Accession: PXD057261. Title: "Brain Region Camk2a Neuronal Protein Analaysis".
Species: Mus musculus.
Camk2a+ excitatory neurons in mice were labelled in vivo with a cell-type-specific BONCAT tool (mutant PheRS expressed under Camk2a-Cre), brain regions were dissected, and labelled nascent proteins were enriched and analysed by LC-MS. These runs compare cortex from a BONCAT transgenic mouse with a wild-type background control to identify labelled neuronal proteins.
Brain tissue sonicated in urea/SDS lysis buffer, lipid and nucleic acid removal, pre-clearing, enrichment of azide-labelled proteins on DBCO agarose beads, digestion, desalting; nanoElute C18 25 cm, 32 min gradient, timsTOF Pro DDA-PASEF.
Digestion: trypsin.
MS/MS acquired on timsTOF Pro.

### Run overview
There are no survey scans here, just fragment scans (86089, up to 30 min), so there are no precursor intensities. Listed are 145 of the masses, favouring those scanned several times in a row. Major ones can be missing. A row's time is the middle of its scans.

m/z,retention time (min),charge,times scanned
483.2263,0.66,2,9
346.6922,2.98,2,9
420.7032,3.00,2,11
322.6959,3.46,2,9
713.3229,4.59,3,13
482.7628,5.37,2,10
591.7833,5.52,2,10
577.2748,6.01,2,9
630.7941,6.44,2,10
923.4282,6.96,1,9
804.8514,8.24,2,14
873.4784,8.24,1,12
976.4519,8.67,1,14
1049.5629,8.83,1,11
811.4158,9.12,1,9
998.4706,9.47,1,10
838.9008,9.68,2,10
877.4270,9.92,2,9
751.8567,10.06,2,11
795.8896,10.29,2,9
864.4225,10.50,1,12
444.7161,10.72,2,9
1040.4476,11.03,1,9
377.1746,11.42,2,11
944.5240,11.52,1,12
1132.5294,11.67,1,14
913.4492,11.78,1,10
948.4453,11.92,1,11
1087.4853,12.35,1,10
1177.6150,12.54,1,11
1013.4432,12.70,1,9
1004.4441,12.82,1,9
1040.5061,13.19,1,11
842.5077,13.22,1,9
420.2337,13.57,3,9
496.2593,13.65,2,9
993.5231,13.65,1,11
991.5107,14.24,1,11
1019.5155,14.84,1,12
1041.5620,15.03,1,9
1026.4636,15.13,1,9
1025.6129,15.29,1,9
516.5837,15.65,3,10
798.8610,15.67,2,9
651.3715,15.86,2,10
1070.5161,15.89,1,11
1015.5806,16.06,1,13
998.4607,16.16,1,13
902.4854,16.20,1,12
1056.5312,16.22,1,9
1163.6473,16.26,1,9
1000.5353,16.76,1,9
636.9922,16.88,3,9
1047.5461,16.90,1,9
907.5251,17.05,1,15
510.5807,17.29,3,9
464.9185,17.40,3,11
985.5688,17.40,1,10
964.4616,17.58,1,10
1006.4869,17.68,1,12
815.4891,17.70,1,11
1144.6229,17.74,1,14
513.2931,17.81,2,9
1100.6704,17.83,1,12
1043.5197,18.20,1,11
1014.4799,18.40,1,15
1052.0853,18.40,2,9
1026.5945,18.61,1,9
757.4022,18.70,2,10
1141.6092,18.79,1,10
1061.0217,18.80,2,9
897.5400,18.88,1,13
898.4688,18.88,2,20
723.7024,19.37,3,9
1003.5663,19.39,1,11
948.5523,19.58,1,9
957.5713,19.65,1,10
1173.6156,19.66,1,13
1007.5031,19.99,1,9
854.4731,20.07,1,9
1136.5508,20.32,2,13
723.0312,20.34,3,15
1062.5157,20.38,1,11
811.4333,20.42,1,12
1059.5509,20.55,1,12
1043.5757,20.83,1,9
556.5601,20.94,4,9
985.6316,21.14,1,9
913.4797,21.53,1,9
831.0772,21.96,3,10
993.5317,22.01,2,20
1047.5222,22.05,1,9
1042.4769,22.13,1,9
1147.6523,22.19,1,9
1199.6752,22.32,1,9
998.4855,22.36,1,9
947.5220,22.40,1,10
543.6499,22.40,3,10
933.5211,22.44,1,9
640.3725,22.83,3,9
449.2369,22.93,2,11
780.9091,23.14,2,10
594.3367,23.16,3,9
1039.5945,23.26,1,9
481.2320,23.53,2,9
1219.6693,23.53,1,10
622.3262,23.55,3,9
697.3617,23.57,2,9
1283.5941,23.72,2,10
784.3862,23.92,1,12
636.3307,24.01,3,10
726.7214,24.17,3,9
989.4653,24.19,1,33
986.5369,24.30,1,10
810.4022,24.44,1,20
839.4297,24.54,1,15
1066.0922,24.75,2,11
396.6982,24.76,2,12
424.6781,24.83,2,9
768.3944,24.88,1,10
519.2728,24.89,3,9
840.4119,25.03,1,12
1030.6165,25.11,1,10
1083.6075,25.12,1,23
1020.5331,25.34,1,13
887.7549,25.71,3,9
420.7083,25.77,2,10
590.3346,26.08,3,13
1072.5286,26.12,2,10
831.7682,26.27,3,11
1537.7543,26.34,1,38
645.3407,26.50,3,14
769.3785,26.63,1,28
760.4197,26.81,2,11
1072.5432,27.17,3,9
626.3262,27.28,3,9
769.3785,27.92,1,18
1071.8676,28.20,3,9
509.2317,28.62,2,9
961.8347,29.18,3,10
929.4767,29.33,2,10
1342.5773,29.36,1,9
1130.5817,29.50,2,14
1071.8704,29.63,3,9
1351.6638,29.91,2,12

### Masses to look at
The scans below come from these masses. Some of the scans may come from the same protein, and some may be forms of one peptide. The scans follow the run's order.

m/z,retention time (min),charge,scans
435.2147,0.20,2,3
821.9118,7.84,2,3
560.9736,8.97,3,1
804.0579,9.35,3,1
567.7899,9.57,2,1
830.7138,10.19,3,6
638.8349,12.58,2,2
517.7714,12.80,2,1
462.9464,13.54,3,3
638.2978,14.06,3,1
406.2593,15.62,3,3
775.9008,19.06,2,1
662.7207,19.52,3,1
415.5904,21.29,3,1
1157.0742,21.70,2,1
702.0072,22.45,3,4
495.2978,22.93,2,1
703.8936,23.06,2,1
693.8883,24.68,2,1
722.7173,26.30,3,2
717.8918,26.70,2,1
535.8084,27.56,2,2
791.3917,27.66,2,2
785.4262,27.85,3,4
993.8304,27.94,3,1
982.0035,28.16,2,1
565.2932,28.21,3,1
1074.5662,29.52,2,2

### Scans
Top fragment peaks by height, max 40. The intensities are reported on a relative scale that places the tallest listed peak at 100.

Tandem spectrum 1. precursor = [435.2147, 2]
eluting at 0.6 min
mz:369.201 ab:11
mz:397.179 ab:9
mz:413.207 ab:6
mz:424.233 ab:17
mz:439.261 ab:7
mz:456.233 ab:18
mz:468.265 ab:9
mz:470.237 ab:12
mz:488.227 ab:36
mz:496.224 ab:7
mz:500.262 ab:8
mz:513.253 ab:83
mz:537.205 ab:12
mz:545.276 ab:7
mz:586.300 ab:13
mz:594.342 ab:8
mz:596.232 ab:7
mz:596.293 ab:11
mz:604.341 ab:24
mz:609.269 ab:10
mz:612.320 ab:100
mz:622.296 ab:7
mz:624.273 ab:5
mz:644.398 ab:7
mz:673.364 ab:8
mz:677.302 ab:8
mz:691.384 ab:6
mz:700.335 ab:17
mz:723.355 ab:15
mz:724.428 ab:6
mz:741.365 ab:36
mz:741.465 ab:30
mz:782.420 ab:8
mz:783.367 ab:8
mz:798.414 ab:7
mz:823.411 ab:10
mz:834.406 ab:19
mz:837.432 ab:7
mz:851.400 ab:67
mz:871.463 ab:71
Proposed sequence: QEVGSHGR (secure)
Labelled peaks:
m/z 612.320: y_6
m/z 513.253: y_5
m/z 741.365: y_7
m/z 456.233: y_4
m/z 723.355: y_7-H2O
m/z 369.201: y_3
m/z 677.302: b_7-H2O
m/z 496.224: y_5-NH3

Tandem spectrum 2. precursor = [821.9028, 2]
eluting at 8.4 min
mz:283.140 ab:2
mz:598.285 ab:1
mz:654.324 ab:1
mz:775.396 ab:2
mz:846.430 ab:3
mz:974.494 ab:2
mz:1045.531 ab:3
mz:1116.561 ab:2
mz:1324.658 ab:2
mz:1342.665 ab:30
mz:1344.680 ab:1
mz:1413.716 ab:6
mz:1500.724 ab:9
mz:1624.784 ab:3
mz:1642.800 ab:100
Proposed sequence: AASAPEAAQAEEDRVK (secure)
Labelled peaks:
m/z 1642.800: parent
m/z 1342.665: y_12
m/z 1500.724: y_14
m/z 1045.531: y_9
m/z 846.430: y_7
m/z 1116.561: y_10
m/z 775.396: y_6
m/z 1324.658: y_12-H2O
m/z 283.140: b_4-H2O
m/z 974.494: y_8
m/z 598.285: b_7

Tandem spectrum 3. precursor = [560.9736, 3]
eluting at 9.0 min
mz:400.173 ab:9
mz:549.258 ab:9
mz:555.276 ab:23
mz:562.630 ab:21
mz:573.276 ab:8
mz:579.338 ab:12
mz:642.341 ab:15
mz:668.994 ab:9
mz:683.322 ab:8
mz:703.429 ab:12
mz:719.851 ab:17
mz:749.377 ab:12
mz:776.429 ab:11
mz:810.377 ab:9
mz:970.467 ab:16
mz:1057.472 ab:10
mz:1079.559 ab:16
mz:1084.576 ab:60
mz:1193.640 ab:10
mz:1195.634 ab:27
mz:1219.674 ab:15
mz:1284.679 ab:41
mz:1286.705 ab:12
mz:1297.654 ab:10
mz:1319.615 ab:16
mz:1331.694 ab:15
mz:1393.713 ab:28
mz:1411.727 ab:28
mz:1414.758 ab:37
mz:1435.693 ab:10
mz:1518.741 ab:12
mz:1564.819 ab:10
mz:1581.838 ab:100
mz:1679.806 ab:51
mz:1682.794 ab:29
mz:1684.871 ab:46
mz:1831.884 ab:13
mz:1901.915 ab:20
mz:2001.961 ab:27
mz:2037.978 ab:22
Proposed sequence: VGLQAQPM[+15.9949]HSELVKK (probable)
Labelled peaks:
m/z 1581.838: y_14
m/z 1084.576: y_9
m/z 1393.713: y_12-H2O
m/z 1411.727: y_12
m/z 642.341: y_11++
m/z 1219.674: y_11-CH4SO
m/z 703.429: y_6
m/z 1564.819: y_14-NH3

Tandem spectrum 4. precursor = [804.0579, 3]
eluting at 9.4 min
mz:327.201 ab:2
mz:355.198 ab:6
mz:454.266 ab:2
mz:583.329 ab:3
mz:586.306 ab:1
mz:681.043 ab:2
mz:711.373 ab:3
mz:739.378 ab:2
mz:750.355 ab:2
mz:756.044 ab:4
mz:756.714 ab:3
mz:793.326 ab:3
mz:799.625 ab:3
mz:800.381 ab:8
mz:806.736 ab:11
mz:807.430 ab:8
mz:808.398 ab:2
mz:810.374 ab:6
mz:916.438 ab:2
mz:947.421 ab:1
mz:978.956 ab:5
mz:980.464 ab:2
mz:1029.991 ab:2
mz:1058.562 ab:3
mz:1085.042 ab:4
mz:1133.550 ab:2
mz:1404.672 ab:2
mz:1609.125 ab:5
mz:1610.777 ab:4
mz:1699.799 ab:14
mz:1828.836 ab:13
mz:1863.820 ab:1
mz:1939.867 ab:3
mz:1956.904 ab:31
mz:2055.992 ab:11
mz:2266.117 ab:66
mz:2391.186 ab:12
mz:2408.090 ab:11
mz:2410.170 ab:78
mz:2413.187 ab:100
Proposed sequence: GSPIVQEPEEASEPKEESSPRK (probable)
Labelled peaks:
m/z 2410.170: parent
m/z 2266.117: y_20
m/z 1956.904: y_17
m/z 1699.799: y_15
m/z 1828.836: y_16
m/z 2055.992: y_18
m/z 355.198: b_4
m/z 978.956: y_17++
m/z 756.044: y_20+++
m/z 1085.042: y_19++
m/z 711.373: b_7
m/z 1939.867: y_17-NH3
m/z 454.266: b_5
m/z 1133.550: y_20++
m/z 327.201: a_4

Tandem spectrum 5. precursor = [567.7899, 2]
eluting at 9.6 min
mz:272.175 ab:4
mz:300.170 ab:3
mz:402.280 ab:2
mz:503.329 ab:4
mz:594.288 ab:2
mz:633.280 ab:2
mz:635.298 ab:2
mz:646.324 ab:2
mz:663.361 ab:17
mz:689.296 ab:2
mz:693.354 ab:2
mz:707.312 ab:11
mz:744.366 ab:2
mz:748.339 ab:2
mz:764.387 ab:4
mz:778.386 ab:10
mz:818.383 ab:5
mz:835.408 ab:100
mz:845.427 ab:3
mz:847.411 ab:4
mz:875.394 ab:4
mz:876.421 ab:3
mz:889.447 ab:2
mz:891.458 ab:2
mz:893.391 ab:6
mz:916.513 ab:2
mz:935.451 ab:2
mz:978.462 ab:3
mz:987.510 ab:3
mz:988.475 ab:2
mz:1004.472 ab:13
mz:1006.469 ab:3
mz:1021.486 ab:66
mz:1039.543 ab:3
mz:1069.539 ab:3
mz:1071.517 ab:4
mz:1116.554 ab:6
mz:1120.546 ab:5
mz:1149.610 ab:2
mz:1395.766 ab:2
Proposed sequence: IWGDC[+57.0215]TVRK (secure)
Labelled peaks:
m/z 835.408: y_7
m/z 1021.486: y_8
m/z 663.361: y_5
m/z 778.386: y_6
m/z 818.383: y_7-NH3
m/z 503.329: y_4
m/z 272.175: a_2
m/z 300.170: b_2
m/z 402.280: y_3

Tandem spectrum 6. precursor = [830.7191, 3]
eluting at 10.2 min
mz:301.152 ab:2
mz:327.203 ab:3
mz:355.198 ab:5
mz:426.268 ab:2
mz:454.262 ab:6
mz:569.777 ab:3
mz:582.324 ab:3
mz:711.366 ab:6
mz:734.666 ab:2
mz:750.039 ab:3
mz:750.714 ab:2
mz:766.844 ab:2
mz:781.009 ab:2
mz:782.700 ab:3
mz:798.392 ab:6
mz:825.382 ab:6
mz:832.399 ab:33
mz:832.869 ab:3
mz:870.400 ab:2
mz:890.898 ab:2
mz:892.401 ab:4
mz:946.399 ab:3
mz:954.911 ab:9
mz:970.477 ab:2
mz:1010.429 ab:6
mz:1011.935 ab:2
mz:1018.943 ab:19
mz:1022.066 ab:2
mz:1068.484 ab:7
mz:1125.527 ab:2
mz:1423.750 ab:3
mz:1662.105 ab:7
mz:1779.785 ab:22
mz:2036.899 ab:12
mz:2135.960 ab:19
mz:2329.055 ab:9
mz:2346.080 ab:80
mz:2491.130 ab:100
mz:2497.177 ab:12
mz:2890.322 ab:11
Proposed sequence: GSPIVQEPEEASEPKEESS[+79.9663]PRK (uncertain); else GSPIVQEPEEASEPKEES[+79.9663]SPRK (outside chance)
Localization is not certain.
Labelled peaks (best match):
m/z 2346.080: y_20
m/z 1779.785: y_15
m/z 2135.960: y_18
m/z 1018.943: y_17++
m/z 2036.899: y_17
m/z 954.911: y_16++
m/z 2329.055: y_20-NH3
m/z 1068.484: y_18++
m/z 454.262: b_5
m/z 1010.429: y_17-NH3++
m/z 711.366: b_7
m/z 355.198: b_4
m/z 582.324: b_6
m/z 832.869: y_14-H2O++
m/z 327.203: a_4
m/z 782.700: y_20+++
m/z 946.399: y_16-NH3++
m/z 426.268: a_5

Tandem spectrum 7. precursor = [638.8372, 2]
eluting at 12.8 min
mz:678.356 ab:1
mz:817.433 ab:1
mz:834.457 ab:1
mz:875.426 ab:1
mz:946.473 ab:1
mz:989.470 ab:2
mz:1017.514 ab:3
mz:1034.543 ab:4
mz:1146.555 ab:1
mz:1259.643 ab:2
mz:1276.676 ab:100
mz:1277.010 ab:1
Proposed sequence: LEAERFENLR (probable)
Labelled peaks:
m/z 1034.543: y_8
m/z 1017.514: y_8-NH3
m/z 989.470: b_8
m/z 678.356: y_5
m/z 1146.555: y_9-NH3
m/z 875.426: b_7
m/z 834.457: y_6
m/z 817.433: y_6-NH3
m/z 946.473: y_7-NH3

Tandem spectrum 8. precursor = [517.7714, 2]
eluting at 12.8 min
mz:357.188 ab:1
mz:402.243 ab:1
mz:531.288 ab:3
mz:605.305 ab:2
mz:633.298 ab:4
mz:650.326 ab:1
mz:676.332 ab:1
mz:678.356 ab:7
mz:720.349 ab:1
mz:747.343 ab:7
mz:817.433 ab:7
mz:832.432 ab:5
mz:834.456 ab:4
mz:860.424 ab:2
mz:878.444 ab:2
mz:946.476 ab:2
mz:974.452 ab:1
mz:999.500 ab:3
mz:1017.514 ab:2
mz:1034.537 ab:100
Compared with scan 7, the neutral mass is about 242.13 Da lighter. Shared peaks include scan 7's y_5 and y_6. Shifted by that mass: that scan's b_7 to 633.298 (b_5 here), b_8 to 747.343 (b_6 here).
Proposed sequence: AERFENLR (secure)
Labelled peaks:
m/z 1034.537: parent
m/z 747.343: b_6
m/z 817.433: y_6-NH3
m/z 678.356: y_5
m/z 832.432: a_7
m/z 834.456: y_6
m/z 633.298: b_5
m/z 531.288: y_4
m/z 946.476: y_7-NH3
m/z 860.424: b_7
m/z 605.305: a_5
m/z 357.188: b_3
m/z 402.243: y_3

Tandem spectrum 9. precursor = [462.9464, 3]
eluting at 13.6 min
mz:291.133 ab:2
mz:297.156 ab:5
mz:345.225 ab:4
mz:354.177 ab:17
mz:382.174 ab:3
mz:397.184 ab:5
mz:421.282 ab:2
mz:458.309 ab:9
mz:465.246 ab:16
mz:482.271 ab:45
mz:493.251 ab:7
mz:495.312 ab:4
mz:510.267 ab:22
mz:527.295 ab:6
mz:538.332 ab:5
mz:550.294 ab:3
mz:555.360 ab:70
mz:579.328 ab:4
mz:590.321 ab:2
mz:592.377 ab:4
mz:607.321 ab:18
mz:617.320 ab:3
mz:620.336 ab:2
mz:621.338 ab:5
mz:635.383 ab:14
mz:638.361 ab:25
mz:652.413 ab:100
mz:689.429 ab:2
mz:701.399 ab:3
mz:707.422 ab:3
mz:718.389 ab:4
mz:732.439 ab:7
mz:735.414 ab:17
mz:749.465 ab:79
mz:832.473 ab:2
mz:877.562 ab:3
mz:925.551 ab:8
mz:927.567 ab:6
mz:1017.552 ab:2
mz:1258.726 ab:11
Proposed sequence: KEALIPFSLGRR (uncertain)
Labelled peaks:
m/z 652.413: b_6
m/z 555.360: b_5
m/z 735.414: y_6
m/z 635.383: b_6-NH3
m/z 1258.726: y_11
m/z 927.567: y_8-H2O
m/z 538.332: b_5-NH3
m/z 718.389: y_6-NH3
m/z 832.473: y_7

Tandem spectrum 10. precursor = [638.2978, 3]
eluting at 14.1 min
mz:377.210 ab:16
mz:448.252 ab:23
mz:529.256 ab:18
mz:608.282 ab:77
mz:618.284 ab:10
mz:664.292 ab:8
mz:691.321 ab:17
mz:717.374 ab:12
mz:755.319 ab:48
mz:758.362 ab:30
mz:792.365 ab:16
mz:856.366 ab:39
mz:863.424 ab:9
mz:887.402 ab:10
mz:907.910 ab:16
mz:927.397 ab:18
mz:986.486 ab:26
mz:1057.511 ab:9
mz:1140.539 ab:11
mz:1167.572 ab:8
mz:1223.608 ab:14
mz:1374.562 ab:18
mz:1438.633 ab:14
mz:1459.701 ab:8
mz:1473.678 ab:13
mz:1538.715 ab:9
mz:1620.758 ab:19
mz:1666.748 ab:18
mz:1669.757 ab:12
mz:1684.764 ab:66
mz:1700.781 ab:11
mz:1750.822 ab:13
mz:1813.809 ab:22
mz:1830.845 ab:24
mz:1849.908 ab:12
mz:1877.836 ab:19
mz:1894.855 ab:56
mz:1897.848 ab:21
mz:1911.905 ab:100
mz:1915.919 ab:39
Proposed sequence: VEFVHM[+15.9949]LNATM[+15.9949]C[+57.0215]ATTR (secure)
Labelled peaks:
m/z 608.282: y_5
m/z 1684.764: y_14
m/z 755.319: y_6
m/z 856.366: y_7
m/z 986.486: b_8
m/z 448.252: y_4
m/z 1813.809: y_15
m/z 1620.758: y_14-CH4SO
m/z 927.397: y_8
m/z 529.256: b_9++
m/z 1666.748: y_14-H2O
m/z 691.321: y_6-CH4SO
m/z 377.210: y_3
m/z 792.365: y_7-CH4SO
m/z 1438.633: y_12
m/z 1140.539: b_10-H2O
m/z 1057.511: b_9

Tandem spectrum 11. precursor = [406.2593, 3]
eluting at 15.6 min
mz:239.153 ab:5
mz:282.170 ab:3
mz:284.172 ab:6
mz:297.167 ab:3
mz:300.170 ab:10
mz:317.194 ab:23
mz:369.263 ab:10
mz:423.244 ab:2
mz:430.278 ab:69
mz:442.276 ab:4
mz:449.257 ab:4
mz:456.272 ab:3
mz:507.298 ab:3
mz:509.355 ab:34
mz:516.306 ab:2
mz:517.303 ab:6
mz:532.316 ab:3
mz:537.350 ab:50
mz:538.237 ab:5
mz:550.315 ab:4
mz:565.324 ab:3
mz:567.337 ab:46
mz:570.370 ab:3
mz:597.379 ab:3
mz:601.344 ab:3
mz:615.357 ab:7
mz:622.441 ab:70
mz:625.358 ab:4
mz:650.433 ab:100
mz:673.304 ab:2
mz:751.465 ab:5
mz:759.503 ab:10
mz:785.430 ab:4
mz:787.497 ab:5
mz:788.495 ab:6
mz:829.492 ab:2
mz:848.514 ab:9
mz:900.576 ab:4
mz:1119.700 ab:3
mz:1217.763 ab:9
Proposed sequence: VRLPALHIAAR (secure)
Labelled peaks:
m/z 650.433: b_6
m/z 622.441: a_6
m/z 430.278: y_4
m/z 537.350: b_5
m/z 567.337: y_5
m/z 509.355: a_5
m/z 317.194: y_3
m/z 300.170: y_3-NH3
m/z 759.503: a_7
m/z 369.263: b_3
m/z 848.514: y_8
m/z 284.172: y_5++
m/z 239.153: b_2-NH3
m/z 787.497: b_7
m/z 751.465: y_7
m/z 550.315: y_5-NH3
m/z 442.276: b_8-NH3++
m/z 900.576: b_8

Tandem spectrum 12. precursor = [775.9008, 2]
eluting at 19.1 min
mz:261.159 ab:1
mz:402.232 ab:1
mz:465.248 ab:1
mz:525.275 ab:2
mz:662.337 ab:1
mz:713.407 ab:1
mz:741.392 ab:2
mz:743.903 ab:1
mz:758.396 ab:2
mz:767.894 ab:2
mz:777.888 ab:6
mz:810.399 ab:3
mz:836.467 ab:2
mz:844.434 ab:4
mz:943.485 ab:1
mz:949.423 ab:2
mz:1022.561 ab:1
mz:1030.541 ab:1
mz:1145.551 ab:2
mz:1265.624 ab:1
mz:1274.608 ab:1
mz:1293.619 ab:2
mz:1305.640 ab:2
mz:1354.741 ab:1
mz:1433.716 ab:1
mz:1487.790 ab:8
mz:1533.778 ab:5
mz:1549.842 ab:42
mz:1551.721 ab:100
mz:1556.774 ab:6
Proposed sequence: LFGFVRFHEDGAR (uncertain)
Labelled peaks:
m/z 1305.640: b_11
m/z 465.248: b_4
m/z 261.159: b_2

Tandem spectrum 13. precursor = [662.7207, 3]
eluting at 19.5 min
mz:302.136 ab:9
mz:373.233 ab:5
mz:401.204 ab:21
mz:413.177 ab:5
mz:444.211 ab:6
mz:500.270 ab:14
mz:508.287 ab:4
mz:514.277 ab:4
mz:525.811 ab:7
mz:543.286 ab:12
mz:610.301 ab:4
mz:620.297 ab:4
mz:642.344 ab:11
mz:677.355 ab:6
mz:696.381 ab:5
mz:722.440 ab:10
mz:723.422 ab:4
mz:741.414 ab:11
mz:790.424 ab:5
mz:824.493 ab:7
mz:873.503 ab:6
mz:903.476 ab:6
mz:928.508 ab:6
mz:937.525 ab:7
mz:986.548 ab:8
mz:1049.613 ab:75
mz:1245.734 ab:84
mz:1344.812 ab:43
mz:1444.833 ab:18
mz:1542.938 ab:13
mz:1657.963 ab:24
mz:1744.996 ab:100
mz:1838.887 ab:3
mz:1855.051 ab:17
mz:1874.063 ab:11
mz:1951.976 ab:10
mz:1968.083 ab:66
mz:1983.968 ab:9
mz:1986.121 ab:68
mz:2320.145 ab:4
Proposed sequence: LQSDVVVPVPQSHQVLIK (probable)
Labelled peaks:
m/z 1744.996: y_16
m/z 1245.734: y_11
m/z 1049.613: y_9
m/z 1344.812: y_12
m/z 1657.963: y_15
m/z 401.204: internal SDVV
m/z 1855.051: y_17-H2O
m/z 1542.938: y_14
m/z 543.286: b_5
m/z 741.414: b_7
m/z 642.344: b_6
m/z 722.440: y_13++
m/z 302.136: internal SDV
m/z 824.493: y_7
m/z 937.525: b_9
m/z 928.508: y_17-NH3++
m/z 444.211: b_4

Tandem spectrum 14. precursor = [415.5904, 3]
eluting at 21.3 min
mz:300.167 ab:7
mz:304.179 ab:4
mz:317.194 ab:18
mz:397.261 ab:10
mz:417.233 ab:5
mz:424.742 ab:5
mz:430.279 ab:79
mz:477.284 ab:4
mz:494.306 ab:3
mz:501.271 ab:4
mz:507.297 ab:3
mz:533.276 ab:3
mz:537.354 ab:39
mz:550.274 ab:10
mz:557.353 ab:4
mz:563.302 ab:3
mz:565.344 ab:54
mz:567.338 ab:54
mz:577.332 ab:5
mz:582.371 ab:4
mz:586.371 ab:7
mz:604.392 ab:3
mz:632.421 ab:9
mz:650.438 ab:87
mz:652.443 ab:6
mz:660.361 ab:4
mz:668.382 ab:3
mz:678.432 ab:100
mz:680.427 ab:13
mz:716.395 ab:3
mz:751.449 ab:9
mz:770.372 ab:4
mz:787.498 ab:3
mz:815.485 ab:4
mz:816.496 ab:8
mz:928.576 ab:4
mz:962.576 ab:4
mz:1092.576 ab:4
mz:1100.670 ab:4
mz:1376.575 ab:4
Against scan 11, this peptide measures about 27.99 Da heavier. Shared peaks include that scan's y_3, y_4, y_5 and y_7. Shifted by that mass: scan 11's b_3 to 397.261, b_5 to 565.344, b_6 to 678.432, b_7 to 815.485, b_8 to 928.576.
Proposed sequence: [+27.9949]-VRLPALHIAAR (favoured)
Labelled peaks:
m/z 678.432: b_6
m/z 650.438: a_6
m/z 430.279: y_4
m/z 565.344: b_5
m/z 567.338: y_5
m/z 537.354: a_5
m/z 317.194: y_3
m/z 680.427: y_6
m/z 397.261: b_3
m/z 751.449: y_7
m/z 300.167: y_3-NH3
m/z 477.284: b_4-NH3
m/z 928.576: b_8
m/z 815.485: b_7
m/z 1100.670: y_10-NH3
m/z 494.306: b_4
m/z 787.498: a_7

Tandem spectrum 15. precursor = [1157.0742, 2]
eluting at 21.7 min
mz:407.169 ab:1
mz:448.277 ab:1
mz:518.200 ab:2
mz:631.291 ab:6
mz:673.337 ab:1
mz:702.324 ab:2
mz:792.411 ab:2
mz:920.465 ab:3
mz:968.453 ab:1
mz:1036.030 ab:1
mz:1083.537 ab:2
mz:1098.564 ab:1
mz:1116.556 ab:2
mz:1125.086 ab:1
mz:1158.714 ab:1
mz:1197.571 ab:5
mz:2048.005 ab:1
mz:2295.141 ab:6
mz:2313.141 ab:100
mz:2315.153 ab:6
Proposed sequence: NQM[+15.9949]QIASTLLNYGAETNTVTK (probable)
Labelled peaks:
m/z 2313.141: parent
m/z 631.291: b_5
m/z 1197.571: y_11
m/z 920.465: y_9
m/z 518.200: b_4
m/z 702.324: b_6
m/z 792.411: y_7
m/z 1116.556: b_10
m/z 1083.537: y_10
m/z 448.277: y_4
m/z 2048.005: b_19-H2O
m/z 1036.030: y_19++
m/z 1098.564: b_10-H2O

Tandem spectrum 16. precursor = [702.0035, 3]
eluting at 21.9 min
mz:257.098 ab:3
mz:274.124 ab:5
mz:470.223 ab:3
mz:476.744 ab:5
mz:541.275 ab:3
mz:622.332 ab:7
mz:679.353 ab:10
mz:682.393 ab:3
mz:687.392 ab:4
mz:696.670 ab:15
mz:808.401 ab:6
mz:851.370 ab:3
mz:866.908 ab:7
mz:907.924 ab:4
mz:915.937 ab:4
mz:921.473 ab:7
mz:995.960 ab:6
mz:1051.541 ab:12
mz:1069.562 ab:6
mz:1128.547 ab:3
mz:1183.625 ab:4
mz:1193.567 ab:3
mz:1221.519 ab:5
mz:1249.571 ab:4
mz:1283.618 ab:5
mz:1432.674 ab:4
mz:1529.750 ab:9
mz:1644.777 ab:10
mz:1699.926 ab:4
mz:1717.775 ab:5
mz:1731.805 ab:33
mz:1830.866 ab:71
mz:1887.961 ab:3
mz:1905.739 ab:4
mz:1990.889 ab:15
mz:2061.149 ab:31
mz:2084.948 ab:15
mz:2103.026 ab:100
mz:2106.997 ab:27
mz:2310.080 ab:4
Proposed sequence: LC[+57.0215]VSDVFKDQGSGFC[+57.0215]VTGK (probable)
Labelled peaks:
m/z 1830.866: y_17
m/z 1731.805: y_16
m/z 1990.889: y_18
m/z 1644.777: y_15
m/z 1529.750: y_14
m/z 995.960: y_18++
m/z 274.124: b_2
m/z 1283.618: y_12
m/z 915.937: y_17++
m/z 1249.571: b_11
Further peaks fit a co-eluting peptide: NSDRTPLVSVLLEGPPHSGK [z=3] - y_6 622.332, y_7 679.353, y_8 808.401, b_10 1069.562

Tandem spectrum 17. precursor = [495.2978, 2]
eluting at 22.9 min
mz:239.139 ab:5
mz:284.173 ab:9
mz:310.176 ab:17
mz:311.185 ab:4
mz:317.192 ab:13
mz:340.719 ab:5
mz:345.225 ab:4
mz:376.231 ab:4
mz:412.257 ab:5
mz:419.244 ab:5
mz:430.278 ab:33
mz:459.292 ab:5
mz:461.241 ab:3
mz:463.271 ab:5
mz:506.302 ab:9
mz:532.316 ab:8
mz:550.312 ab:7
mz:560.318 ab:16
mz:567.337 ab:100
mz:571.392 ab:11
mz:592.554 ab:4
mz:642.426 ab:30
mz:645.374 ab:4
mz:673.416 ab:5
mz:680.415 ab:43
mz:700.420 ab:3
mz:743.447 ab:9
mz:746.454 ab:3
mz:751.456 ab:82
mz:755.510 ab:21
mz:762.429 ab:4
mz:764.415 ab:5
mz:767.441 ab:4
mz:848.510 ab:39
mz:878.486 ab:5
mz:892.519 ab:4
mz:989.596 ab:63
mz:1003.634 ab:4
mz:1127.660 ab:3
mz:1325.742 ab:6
Compared with scan 11, the neutral mass is about 227.18 Da lighter. Recurring here: scan 11's y_3, y_4, y_5, y_5++, y_7 and y_8. Shifted by that mass: scan 11's b_5 to 310.176 (b_3 here), b_7 to 560.318 (b_5 here).
Proposed sequence: [+27.9949]-LPALHIAAR (probable)
Labelled peaks:
m/z 567.337: y_5
m/z 751.456: y_7
m/z 680.415: y_6
m/z 848.510: y_8
m/z 430.278: y_4
m/z 310.176: b_3
m/z 560.318: b_5
m/z 317.192: y_3
m/z 284.173: y_5++
m/z 550.312: y_5-NH3
m/z 340.719: y_6++
m/z 239.139: b_2
m/z 376.231: y_7++

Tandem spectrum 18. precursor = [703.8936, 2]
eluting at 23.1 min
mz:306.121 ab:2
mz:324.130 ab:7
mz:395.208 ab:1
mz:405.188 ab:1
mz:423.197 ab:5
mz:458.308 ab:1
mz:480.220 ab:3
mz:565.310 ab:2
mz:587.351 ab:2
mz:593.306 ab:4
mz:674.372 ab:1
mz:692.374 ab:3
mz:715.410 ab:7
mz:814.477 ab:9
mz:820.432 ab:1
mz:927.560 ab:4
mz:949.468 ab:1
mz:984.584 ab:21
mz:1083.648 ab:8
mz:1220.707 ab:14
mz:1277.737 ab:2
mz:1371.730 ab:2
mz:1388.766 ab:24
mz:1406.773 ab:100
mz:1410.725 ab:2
Proposed sequence: EGHVGLVQELLGR (secure)
Labelled peaks:
m/z 1406.773: parent
m/z 984.584: y_9
m/z 1220.707: y_11
m/z 814.477: y_7
m/z 1083.648: y_10
m/z 324.130: b_3
m/z 715.410: y_6
m/z 423.197: b_4
m/z 927.560: y_8
m/z 593.306: b_6
m/z 480.220: b_5
m/z 692.374: b_7
m/z 1277.737: y_12
m/z 587.351: y_5
m/z 306.121: b_3-H2O
m/z 565.310: a_6
m/z 458.308: y_4
m/z 820.432: b_8
m/z 949.468: b_9
m/z 405.188: b_4-H2O

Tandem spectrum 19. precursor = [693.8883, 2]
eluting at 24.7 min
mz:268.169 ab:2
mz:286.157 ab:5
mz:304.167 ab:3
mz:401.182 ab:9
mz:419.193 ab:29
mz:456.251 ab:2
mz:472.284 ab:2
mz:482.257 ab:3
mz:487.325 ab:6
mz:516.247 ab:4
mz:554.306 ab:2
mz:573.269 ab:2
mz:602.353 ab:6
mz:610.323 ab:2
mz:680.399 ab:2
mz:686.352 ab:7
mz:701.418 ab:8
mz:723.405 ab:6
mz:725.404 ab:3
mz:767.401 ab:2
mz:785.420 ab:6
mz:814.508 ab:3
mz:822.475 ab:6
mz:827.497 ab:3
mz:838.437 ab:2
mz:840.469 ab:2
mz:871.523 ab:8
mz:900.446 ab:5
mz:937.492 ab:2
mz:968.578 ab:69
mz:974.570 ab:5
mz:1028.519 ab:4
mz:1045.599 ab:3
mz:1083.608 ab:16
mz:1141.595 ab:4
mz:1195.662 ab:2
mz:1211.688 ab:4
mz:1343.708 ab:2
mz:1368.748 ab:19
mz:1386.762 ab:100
Proposed sequence: [+27.9949]-FKDPGLVDQLVK (probable)
Labelled peaks:
m/z 1386.762: parent
m/z 968.578: y_9
m/z 419.193: b_3
m/z 1083.608: y_10
m/z 401.182: b_3-H2O
m/z 701.418: y_6
m/z 871.523: y_8
m/z 686.352: b_6
m/z 602.353: y_5
m/z 487.325: y_4
m/z 785.420: b_7
m/z 900.446: b_8
m/z 286.157: b_2-H2O
m/z 516.247: b_4
m/z 1211.688: y_11
m/z 1141.595: b_10
m/z 1028.519: b_9
m/z 304.167: b_2
m/z 814.508: y_7
m/z 610.323: internal PGLVDQ
m/z 573.269: b_5
m/z 767.401: b_7-H2O

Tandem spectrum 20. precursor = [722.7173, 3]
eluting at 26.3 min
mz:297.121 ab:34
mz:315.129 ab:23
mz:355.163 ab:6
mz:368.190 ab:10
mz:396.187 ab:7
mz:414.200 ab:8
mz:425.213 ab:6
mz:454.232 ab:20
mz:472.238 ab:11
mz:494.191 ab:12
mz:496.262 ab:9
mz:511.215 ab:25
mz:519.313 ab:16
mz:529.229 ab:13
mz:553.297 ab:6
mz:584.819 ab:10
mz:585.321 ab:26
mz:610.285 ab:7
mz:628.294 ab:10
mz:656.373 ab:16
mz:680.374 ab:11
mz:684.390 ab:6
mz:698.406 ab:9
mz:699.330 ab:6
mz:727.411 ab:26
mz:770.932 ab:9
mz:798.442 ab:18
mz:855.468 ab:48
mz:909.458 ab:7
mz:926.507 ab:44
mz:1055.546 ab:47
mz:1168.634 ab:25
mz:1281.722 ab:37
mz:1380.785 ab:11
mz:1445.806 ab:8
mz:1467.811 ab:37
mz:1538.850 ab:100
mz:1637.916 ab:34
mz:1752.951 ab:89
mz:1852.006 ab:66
Proposed sequence: EGQVDVASVLLEAGAAHSLATK (secure)
Labelled peaks:
m/z 1538.850: y_16
m/z 1752.951: y_18
m/z 1852.006: y_19
m/z 855.468: y_9
m/z 1055.546: y_11
m/z 926.507: y_10
m/z 1281.722: y_13
m/z 1467.811: y_15
m/z 1637.916: y_17
m/z 297.121: b_3-H2O
m/z 727.411: y_7
m/z 1168.634: y_12
m/z 511.215: b_5-H2O
m/z 315.129: b_3
m/z 798.442: y_8
m/z 656.373: y_6
m/z 519.313: y_5
m/z 529.229: b_5
m/z 1380.785: y_14
m/z 628.294: b_6
m/z 584.819: y_12++
m/z 414.200: b_4
m/z 396.187: b_4-H2O
m/z 610.285: b_6-H2O
m/z 699.330: b_7

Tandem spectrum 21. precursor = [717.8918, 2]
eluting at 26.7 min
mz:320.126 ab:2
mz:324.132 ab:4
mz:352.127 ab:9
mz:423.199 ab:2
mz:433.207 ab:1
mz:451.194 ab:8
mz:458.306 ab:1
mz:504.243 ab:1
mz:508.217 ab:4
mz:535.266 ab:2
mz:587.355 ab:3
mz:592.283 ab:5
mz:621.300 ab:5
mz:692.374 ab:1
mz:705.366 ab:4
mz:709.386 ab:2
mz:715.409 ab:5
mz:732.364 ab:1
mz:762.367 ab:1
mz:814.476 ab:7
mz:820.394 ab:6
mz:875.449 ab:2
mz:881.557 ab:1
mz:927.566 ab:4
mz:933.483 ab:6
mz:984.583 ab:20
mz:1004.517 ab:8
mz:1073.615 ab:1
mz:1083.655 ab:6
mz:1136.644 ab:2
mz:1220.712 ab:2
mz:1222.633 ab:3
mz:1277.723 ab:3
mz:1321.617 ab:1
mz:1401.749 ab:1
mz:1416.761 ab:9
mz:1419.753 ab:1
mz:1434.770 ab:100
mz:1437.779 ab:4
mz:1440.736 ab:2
Compared with scan 18, the neutral mass is about 28.00 Da heavier. The peaks in common include that scan's y_5, y_6, y_7, y_8, y_9, y_10, y_11 and y_12. Moved by the same mass: that scan's b_3 to 352.127, b_4 to 451.194, b_5 to 508.217, b_6 to 621.300.
Proposed sequence: [+27.9949]-EGHVGLVQELLGR (probable)
Labelled peaks:
m/z 1434.770: parent
m/z 984.583: y_9
m/z 352.127: b_3
m/z 451.194: b_4
m/z 814.476: y_7
m/z 1083.655: y_10
m/z 715.409: y_6
m/z 621.300: b_6
m/z 508.217: b_5
m/z 324.132: a_3
m/z 927.566: y_8
m/z 1277.723: y_12
m/z 587.355: y_5
m/z 709.386: parent-NH3++
m/z 1220.712: y_11
m/z 423.199: a_4
m/z 458.306: y_4

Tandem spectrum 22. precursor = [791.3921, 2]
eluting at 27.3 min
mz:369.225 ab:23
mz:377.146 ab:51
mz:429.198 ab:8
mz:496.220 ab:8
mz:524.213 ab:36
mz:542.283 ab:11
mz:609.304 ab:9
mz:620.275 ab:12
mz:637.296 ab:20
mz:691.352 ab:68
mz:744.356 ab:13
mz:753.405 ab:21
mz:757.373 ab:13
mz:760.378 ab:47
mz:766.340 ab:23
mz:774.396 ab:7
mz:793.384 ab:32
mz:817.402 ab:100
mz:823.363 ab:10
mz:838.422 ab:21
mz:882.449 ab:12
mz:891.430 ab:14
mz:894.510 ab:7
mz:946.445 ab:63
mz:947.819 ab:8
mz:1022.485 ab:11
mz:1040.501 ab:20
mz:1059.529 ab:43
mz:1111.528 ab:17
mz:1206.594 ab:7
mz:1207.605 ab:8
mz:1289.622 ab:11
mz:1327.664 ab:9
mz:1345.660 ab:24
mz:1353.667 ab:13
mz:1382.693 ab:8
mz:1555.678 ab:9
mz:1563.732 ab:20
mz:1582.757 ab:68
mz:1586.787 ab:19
Proposed sequence: LDLEAW[+15.9949]FPGSGAFR (uncertain)
Labelled peaks:
m/z 691.352: y_7
m/z 838.422: y_8
m/z 1040.501: y_9
m/z 1111.528: y_10
m/z 891.430: b_7
m/z 1353.667: y_12
m/z 744.356: b_6
m/z 542.283: b_5
m/z 1022.485: y_9-H2O
m/z 429.198: internal DLEA

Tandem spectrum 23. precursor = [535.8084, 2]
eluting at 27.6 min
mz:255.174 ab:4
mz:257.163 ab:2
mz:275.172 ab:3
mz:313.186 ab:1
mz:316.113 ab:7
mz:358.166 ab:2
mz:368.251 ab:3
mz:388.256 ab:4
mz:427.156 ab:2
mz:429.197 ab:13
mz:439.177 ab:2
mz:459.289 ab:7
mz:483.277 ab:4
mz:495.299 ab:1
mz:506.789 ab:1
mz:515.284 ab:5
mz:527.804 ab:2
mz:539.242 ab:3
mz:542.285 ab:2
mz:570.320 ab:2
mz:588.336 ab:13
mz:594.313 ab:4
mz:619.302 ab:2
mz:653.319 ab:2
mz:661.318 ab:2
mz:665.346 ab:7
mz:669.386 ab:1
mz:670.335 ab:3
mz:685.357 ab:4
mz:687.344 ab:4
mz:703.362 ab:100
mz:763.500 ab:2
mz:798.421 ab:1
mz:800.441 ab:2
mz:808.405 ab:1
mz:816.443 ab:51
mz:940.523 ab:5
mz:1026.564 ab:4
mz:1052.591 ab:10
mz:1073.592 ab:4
Proposed sequence: [+27.9949]-LLIDEAIQK (probable)
Labelled peaks:
m/z 703.362: y_6
m/z 816.443: y_7
m/z 588.336: y_5
m/z 429.197: internal IDEA
m/z 316.113: internal DEA
m/z 459.289: y_4
m/z 665.346: b_6-H2O
m/z 388.256: y_3
m/z 594.313: b_5-H2O
m/z 685.357: y_6-H2O
m/z 255.174: b_2
m/z 483.277: b_4
m/z 368.251: b_3
m/z 275.172: y_2
m/z 570.320: y_5-H2O
m/z 257.163: y_2-H2O
m/z 313.186: internal AIQ
m/z 798.421: y_7-H2O

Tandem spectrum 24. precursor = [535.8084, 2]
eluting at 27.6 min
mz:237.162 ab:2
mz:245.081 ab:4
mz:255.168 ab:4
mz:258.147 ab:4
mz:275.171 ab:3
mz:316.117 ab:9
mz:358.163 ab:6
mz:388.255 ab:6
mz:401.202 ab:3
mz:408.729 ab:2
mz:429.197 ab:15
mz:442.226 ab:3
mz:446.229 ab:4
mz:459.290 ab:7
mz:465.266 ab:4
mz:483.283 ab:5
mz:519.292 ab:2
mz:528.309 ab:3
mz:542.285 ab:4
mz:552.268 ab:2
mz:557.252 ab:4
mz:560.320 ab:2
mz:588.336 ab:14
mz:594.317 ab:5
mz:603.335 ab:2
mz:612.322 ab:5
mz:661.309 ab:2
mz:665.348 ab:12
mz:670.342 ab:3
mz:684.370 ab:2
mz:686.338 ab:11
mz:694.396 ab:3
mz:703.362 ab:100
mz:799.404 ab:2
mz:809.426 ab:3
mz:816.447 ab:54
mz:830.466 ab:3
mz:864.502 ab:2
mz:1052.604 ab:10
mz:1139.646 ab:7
The same precursor as scan 23 and at about the same time. Shared peaks include scan 23's b_2, b_4, y_2, y_3, y_4, y_5, y_6 and y_7.
Proposed sequence: [+27.9949]-LLIDEAIQK (probable)
Labelled peaks:
m/z 703.362: y_6
m/z 816.447: y_7
m/z 429.197: internal IDEA
m/z 588.336: y_5
m/z 665.348: b_6-H2O
m/z 686.338: y_6-NH3
m/z 459.290: y_4
m/z 388.255: y_3
m/z 358.163: internal IDE
m/z 612.322: b_5
m/z 483.283: b_4
m/z 594.317: b_5-H2O
m/z 255.168: b_2
m/z 258.147: y_2-NH3
m/z 465.266: y_8++
m/z 275.171: y_2
m/z 442.226: internal EAIQ
m/z 237.162: b_2-H2O
m/z 408.729: y_7++

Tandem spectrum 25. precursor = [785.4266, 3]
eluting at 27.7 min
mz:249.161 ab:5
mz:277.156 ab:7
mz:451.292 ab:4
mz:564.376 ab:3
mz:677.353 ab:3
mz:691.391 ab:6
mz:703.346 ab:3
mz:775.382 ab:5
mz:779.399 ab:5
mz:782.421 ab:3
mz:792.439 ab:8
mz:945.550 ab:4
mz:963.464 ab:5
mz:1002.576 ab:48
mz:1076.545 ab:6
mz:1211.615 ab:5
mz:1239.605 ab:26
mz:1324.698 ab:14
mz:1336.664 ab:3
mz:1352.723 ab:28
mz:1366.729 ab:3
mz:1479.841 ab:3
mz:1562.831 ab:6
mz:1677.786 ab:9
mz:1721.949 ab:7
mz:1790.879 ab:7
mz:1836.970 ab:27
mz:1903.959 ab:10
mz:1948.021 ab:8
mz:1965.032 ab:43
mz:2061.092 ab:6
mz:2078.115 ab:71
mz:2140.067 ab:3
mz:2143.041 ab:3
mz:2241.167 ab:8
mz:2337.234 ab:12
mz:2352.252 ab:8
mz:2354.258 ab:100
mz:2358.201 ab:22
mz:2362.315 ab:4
Proposed sequence: LYLQDNQINHIPLTAFANLR (secure)
Labelled peaks:
m/z 2354.258: parent
m/z 2078.115: y_18
m/z 1002.576: y_9
m/z 1965.032: y_17
m/z 1836.970: y_16
m/z 1239.605: b_10
m/z 792.439: y_7
m/z 2241.167: y_19
m/z 1948.021: y_17-NH3
m/z 277.156: b_2
m/z 1721.949: y_15
m/z 2061.092: y_18-NH3
m/z 691.391: y_6
m/z 1562.831: b_13
m/z 249.161: a_2
m/z 1211.615: a_10
m/z 1479.841: y_13

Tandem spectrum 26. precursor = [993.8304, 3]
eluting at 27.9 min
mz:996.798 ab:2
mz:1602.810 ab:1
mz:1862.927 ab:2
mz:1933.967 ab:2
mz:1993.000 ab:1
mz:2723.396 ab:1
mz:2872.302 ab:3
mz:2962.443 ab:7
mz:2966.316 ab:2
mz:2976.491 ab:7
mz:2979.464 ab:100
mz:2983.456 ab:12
Proposed sequence: M[+15.9949]SVGDKDKGVDVIIEM[+15.9949]LANENLSNDLK (uncertain)
Labelled peaks:
m/z 2979.464: parent
m/z 1933.967: b_18
m/z 1862.927: b_17
m/z 1602.810: b_15

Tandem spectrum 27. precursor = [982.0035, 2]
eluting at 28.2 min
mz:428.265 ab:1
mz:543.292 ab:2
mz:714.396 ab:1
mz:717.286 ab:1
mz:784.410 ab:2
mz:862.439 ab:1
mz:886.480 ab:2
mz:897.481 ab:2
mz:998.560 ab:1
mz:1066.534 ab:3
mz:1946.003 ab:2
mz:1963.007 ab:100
Proposed sequence: LAYIADHLGFSWTELAR (uncertain)
Labelled peaks:
m/z 1963.007: parent
m/z 1066.534: y_9
m/z 784.410: b_7
m/z 897.481: b_8
m/z 862.439: y_7

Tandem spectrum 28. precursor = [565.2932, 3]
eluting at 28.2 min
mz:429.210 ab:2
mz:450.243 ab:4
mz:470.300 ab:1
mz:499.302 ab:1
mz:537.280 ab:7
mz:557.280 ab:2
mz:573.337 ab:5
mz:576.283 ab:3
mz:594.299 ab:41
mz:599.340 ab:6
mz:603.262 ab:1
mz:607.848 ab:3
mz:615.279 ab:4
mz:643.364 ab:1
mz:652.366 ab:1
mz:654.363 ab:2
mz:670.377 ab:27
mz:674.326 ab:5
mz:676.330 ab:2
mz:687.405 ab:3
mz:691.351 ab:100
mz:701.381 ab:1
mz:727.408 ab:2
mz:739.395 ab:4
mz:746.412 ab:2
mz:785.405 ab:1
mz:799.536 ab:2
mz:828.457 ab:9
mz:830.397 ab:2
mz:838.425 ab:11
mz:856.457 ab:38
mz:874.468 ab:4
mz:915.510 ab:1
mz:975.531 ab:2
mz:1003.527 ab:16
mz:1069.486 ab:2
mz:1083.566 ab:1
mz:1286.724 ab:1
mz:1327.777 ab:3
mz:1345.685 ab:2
Proposed sequence: KLDLEAWFPGSGAFR (secure)
Labelled peaks:
m/z 691.351: y_7
m/z 594.299: y_6
m/z 856.457: b_7
m/z 670.377: b_6
m/z 1003.527: b_8
m/z 838.425: y_8
m/z 828.457: a_7
m/z 537.280: y_5
m/z 599.340: b_5
m/z 674.326: y_7-NH3
m/z 450.243: y_4
m/z 576.283: y_6-H2O
m/z 975.531: a_8
m/z 652.366: b_6-H2O
m/z 470.300: b_4

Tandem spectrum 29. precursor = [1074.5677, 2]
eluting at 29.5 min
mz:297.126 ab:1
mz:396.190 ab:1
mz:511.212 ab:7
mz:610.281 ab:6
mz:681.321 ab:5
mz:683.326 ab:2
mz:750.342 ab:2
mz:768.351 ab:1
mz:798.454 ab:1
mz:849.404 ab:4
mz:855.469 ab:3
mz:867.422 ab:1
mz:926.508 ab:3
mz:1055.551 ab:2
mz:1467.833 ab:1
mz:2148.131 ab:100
Proposed sequence: [-18.0106]-EGQVDVASVLLEAGAAHSLATK (uncertain)
Labelled peaks:
m/z 2148.131: parent
m/z 511.212: b_5
m/z 610.281: b_6
m/z 681.321: b_7
m/z 849.404: b_9-H2O
m/z 926.508: y_10
m/z 855.469: y_9
m/z 750.342: b_8-H2O
m/z 1055.551: y_11
m/z 768.351: b_8
m/z 1467.833: y_15
m/z 396.190: b_4
m/z 798.454: y_8
m/z 867.422: b_9

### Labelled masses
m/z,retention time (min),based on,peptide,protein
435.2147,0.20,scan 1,QEVGSHGR,Sars1
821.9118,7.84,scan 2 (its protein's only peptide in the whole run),AASAPEAAQAEEDRVK,Tdp2 (rests on one peptide)
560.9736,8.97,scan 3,VGLQAQPM[+15.9949]HSELVKK,Ank2
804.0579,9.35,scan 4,GSPIVQEPEEASEPKEESSPRK,Ank2
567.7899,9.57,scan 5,IWGDC[+57.0215]TVRK,Sars1
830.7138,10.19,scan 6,GSPIVQEPEEASEPKEESS[+79.9663]PRK (only a guess),"Ank2, if the peptide is right"
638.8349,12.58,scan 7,LEAERFENLR,Sars1
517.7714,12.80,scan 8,AERFENLR,Sars1
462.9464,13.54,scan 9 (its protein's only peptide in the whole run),KEALIPFSLGRR (uncertain),"Cyp2r1, if the peptide is right (rests on one peptide)"
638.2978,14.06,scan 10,VEFVHM[+15.9949]LNATM[+15.9949]C[+57.0215]ATTR,Sars1
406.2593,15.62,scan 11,VRLPALHIAAR,Ank2 (or a close relative)
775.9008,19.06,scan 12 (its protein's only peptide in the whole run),LFGFVRFHEDGAR (uncertain),"Kdm6a, if the peptide is right (rests on one peptide)"
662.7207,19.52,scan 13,LQSDVVVPVPQSHQVLIK,Cryz
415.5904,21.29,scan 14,[+27.9949]-VRLPALHIAAR (uncertain),"Ank2 (or a close relative), if the peptide is right"
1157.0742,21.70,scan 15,NQM[+15.9949]QIASTLLNYGAETNTVTK,Ank2
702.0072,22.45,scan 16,LC[+57.0215]VSDVFKDQGSGFC[+57.0215]VTGK,Hbs1l
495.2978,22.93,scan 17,[+27.9949]-LPALHIAAR,Ank2 (or a close relative)
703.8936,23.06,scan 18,EGHVGLVQELLGR,Ank2
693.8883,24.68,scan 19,[+27.9949]-FKDPGLVDQLVK,Sars1
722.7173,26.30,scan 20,EGQVDVASVLLEAGAAHSLATK,Ank2
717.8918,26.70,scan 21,[+27.9949]-EGHVGLVQELLGR,Ank2
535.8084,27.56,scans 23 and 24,[+27.9949]-LLIDEAIQK,Sars1
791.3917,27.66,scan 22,LDLEAW[+15.9949]FPGSGAFR (only a guess),"Sars1, if the peptide is right"
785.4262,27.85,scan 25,LYLQDNQINHIPLTAFANLR,Flrt2
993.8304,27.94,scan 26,M[+15.9949]SVGDKDKGVDVIIEM[+15.9949]LANENLSNDLK (uncertain),"Cryz, if the peptide is right"
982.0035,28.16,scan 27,LAYIADHLGFSWTELAR (uncertain),"Ank2, if the peptide is right"
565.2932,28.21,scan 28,KLDLEAWFPGSGAFR,Sars1
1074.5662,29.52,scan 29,[-18.0106]-EGQVDVASVLLEAGAAHSLATK (only a guess),"Ank2, if the peptide is right"

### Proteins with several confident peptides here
- Scans 1, 5, 7, 8, 10, 19, 23, 24 and 28: 8 peptides of Serine--tRNA ligase, cytoplasmic (Sars1, P26638). These scans cover residues 27-38, 108-116, 124-133, 158-166, 303-310, 376-390 and 420-435 of its 512 residues. Scan 22 may belong here too.
- Scans 3, 4, 11, 15, 17, 18, 20 and 21: 7 peptides of Ankyrin-2 (Ank2, Q8C8R3). These scans cover residues 74-86, 191-201, 540-561, 640-660, 1161-1175 and 3763-3784 of its 3898 residues. 2 of the peptides could also come from a close relative. Scans 6, 14, 27 and 29 may belong here too.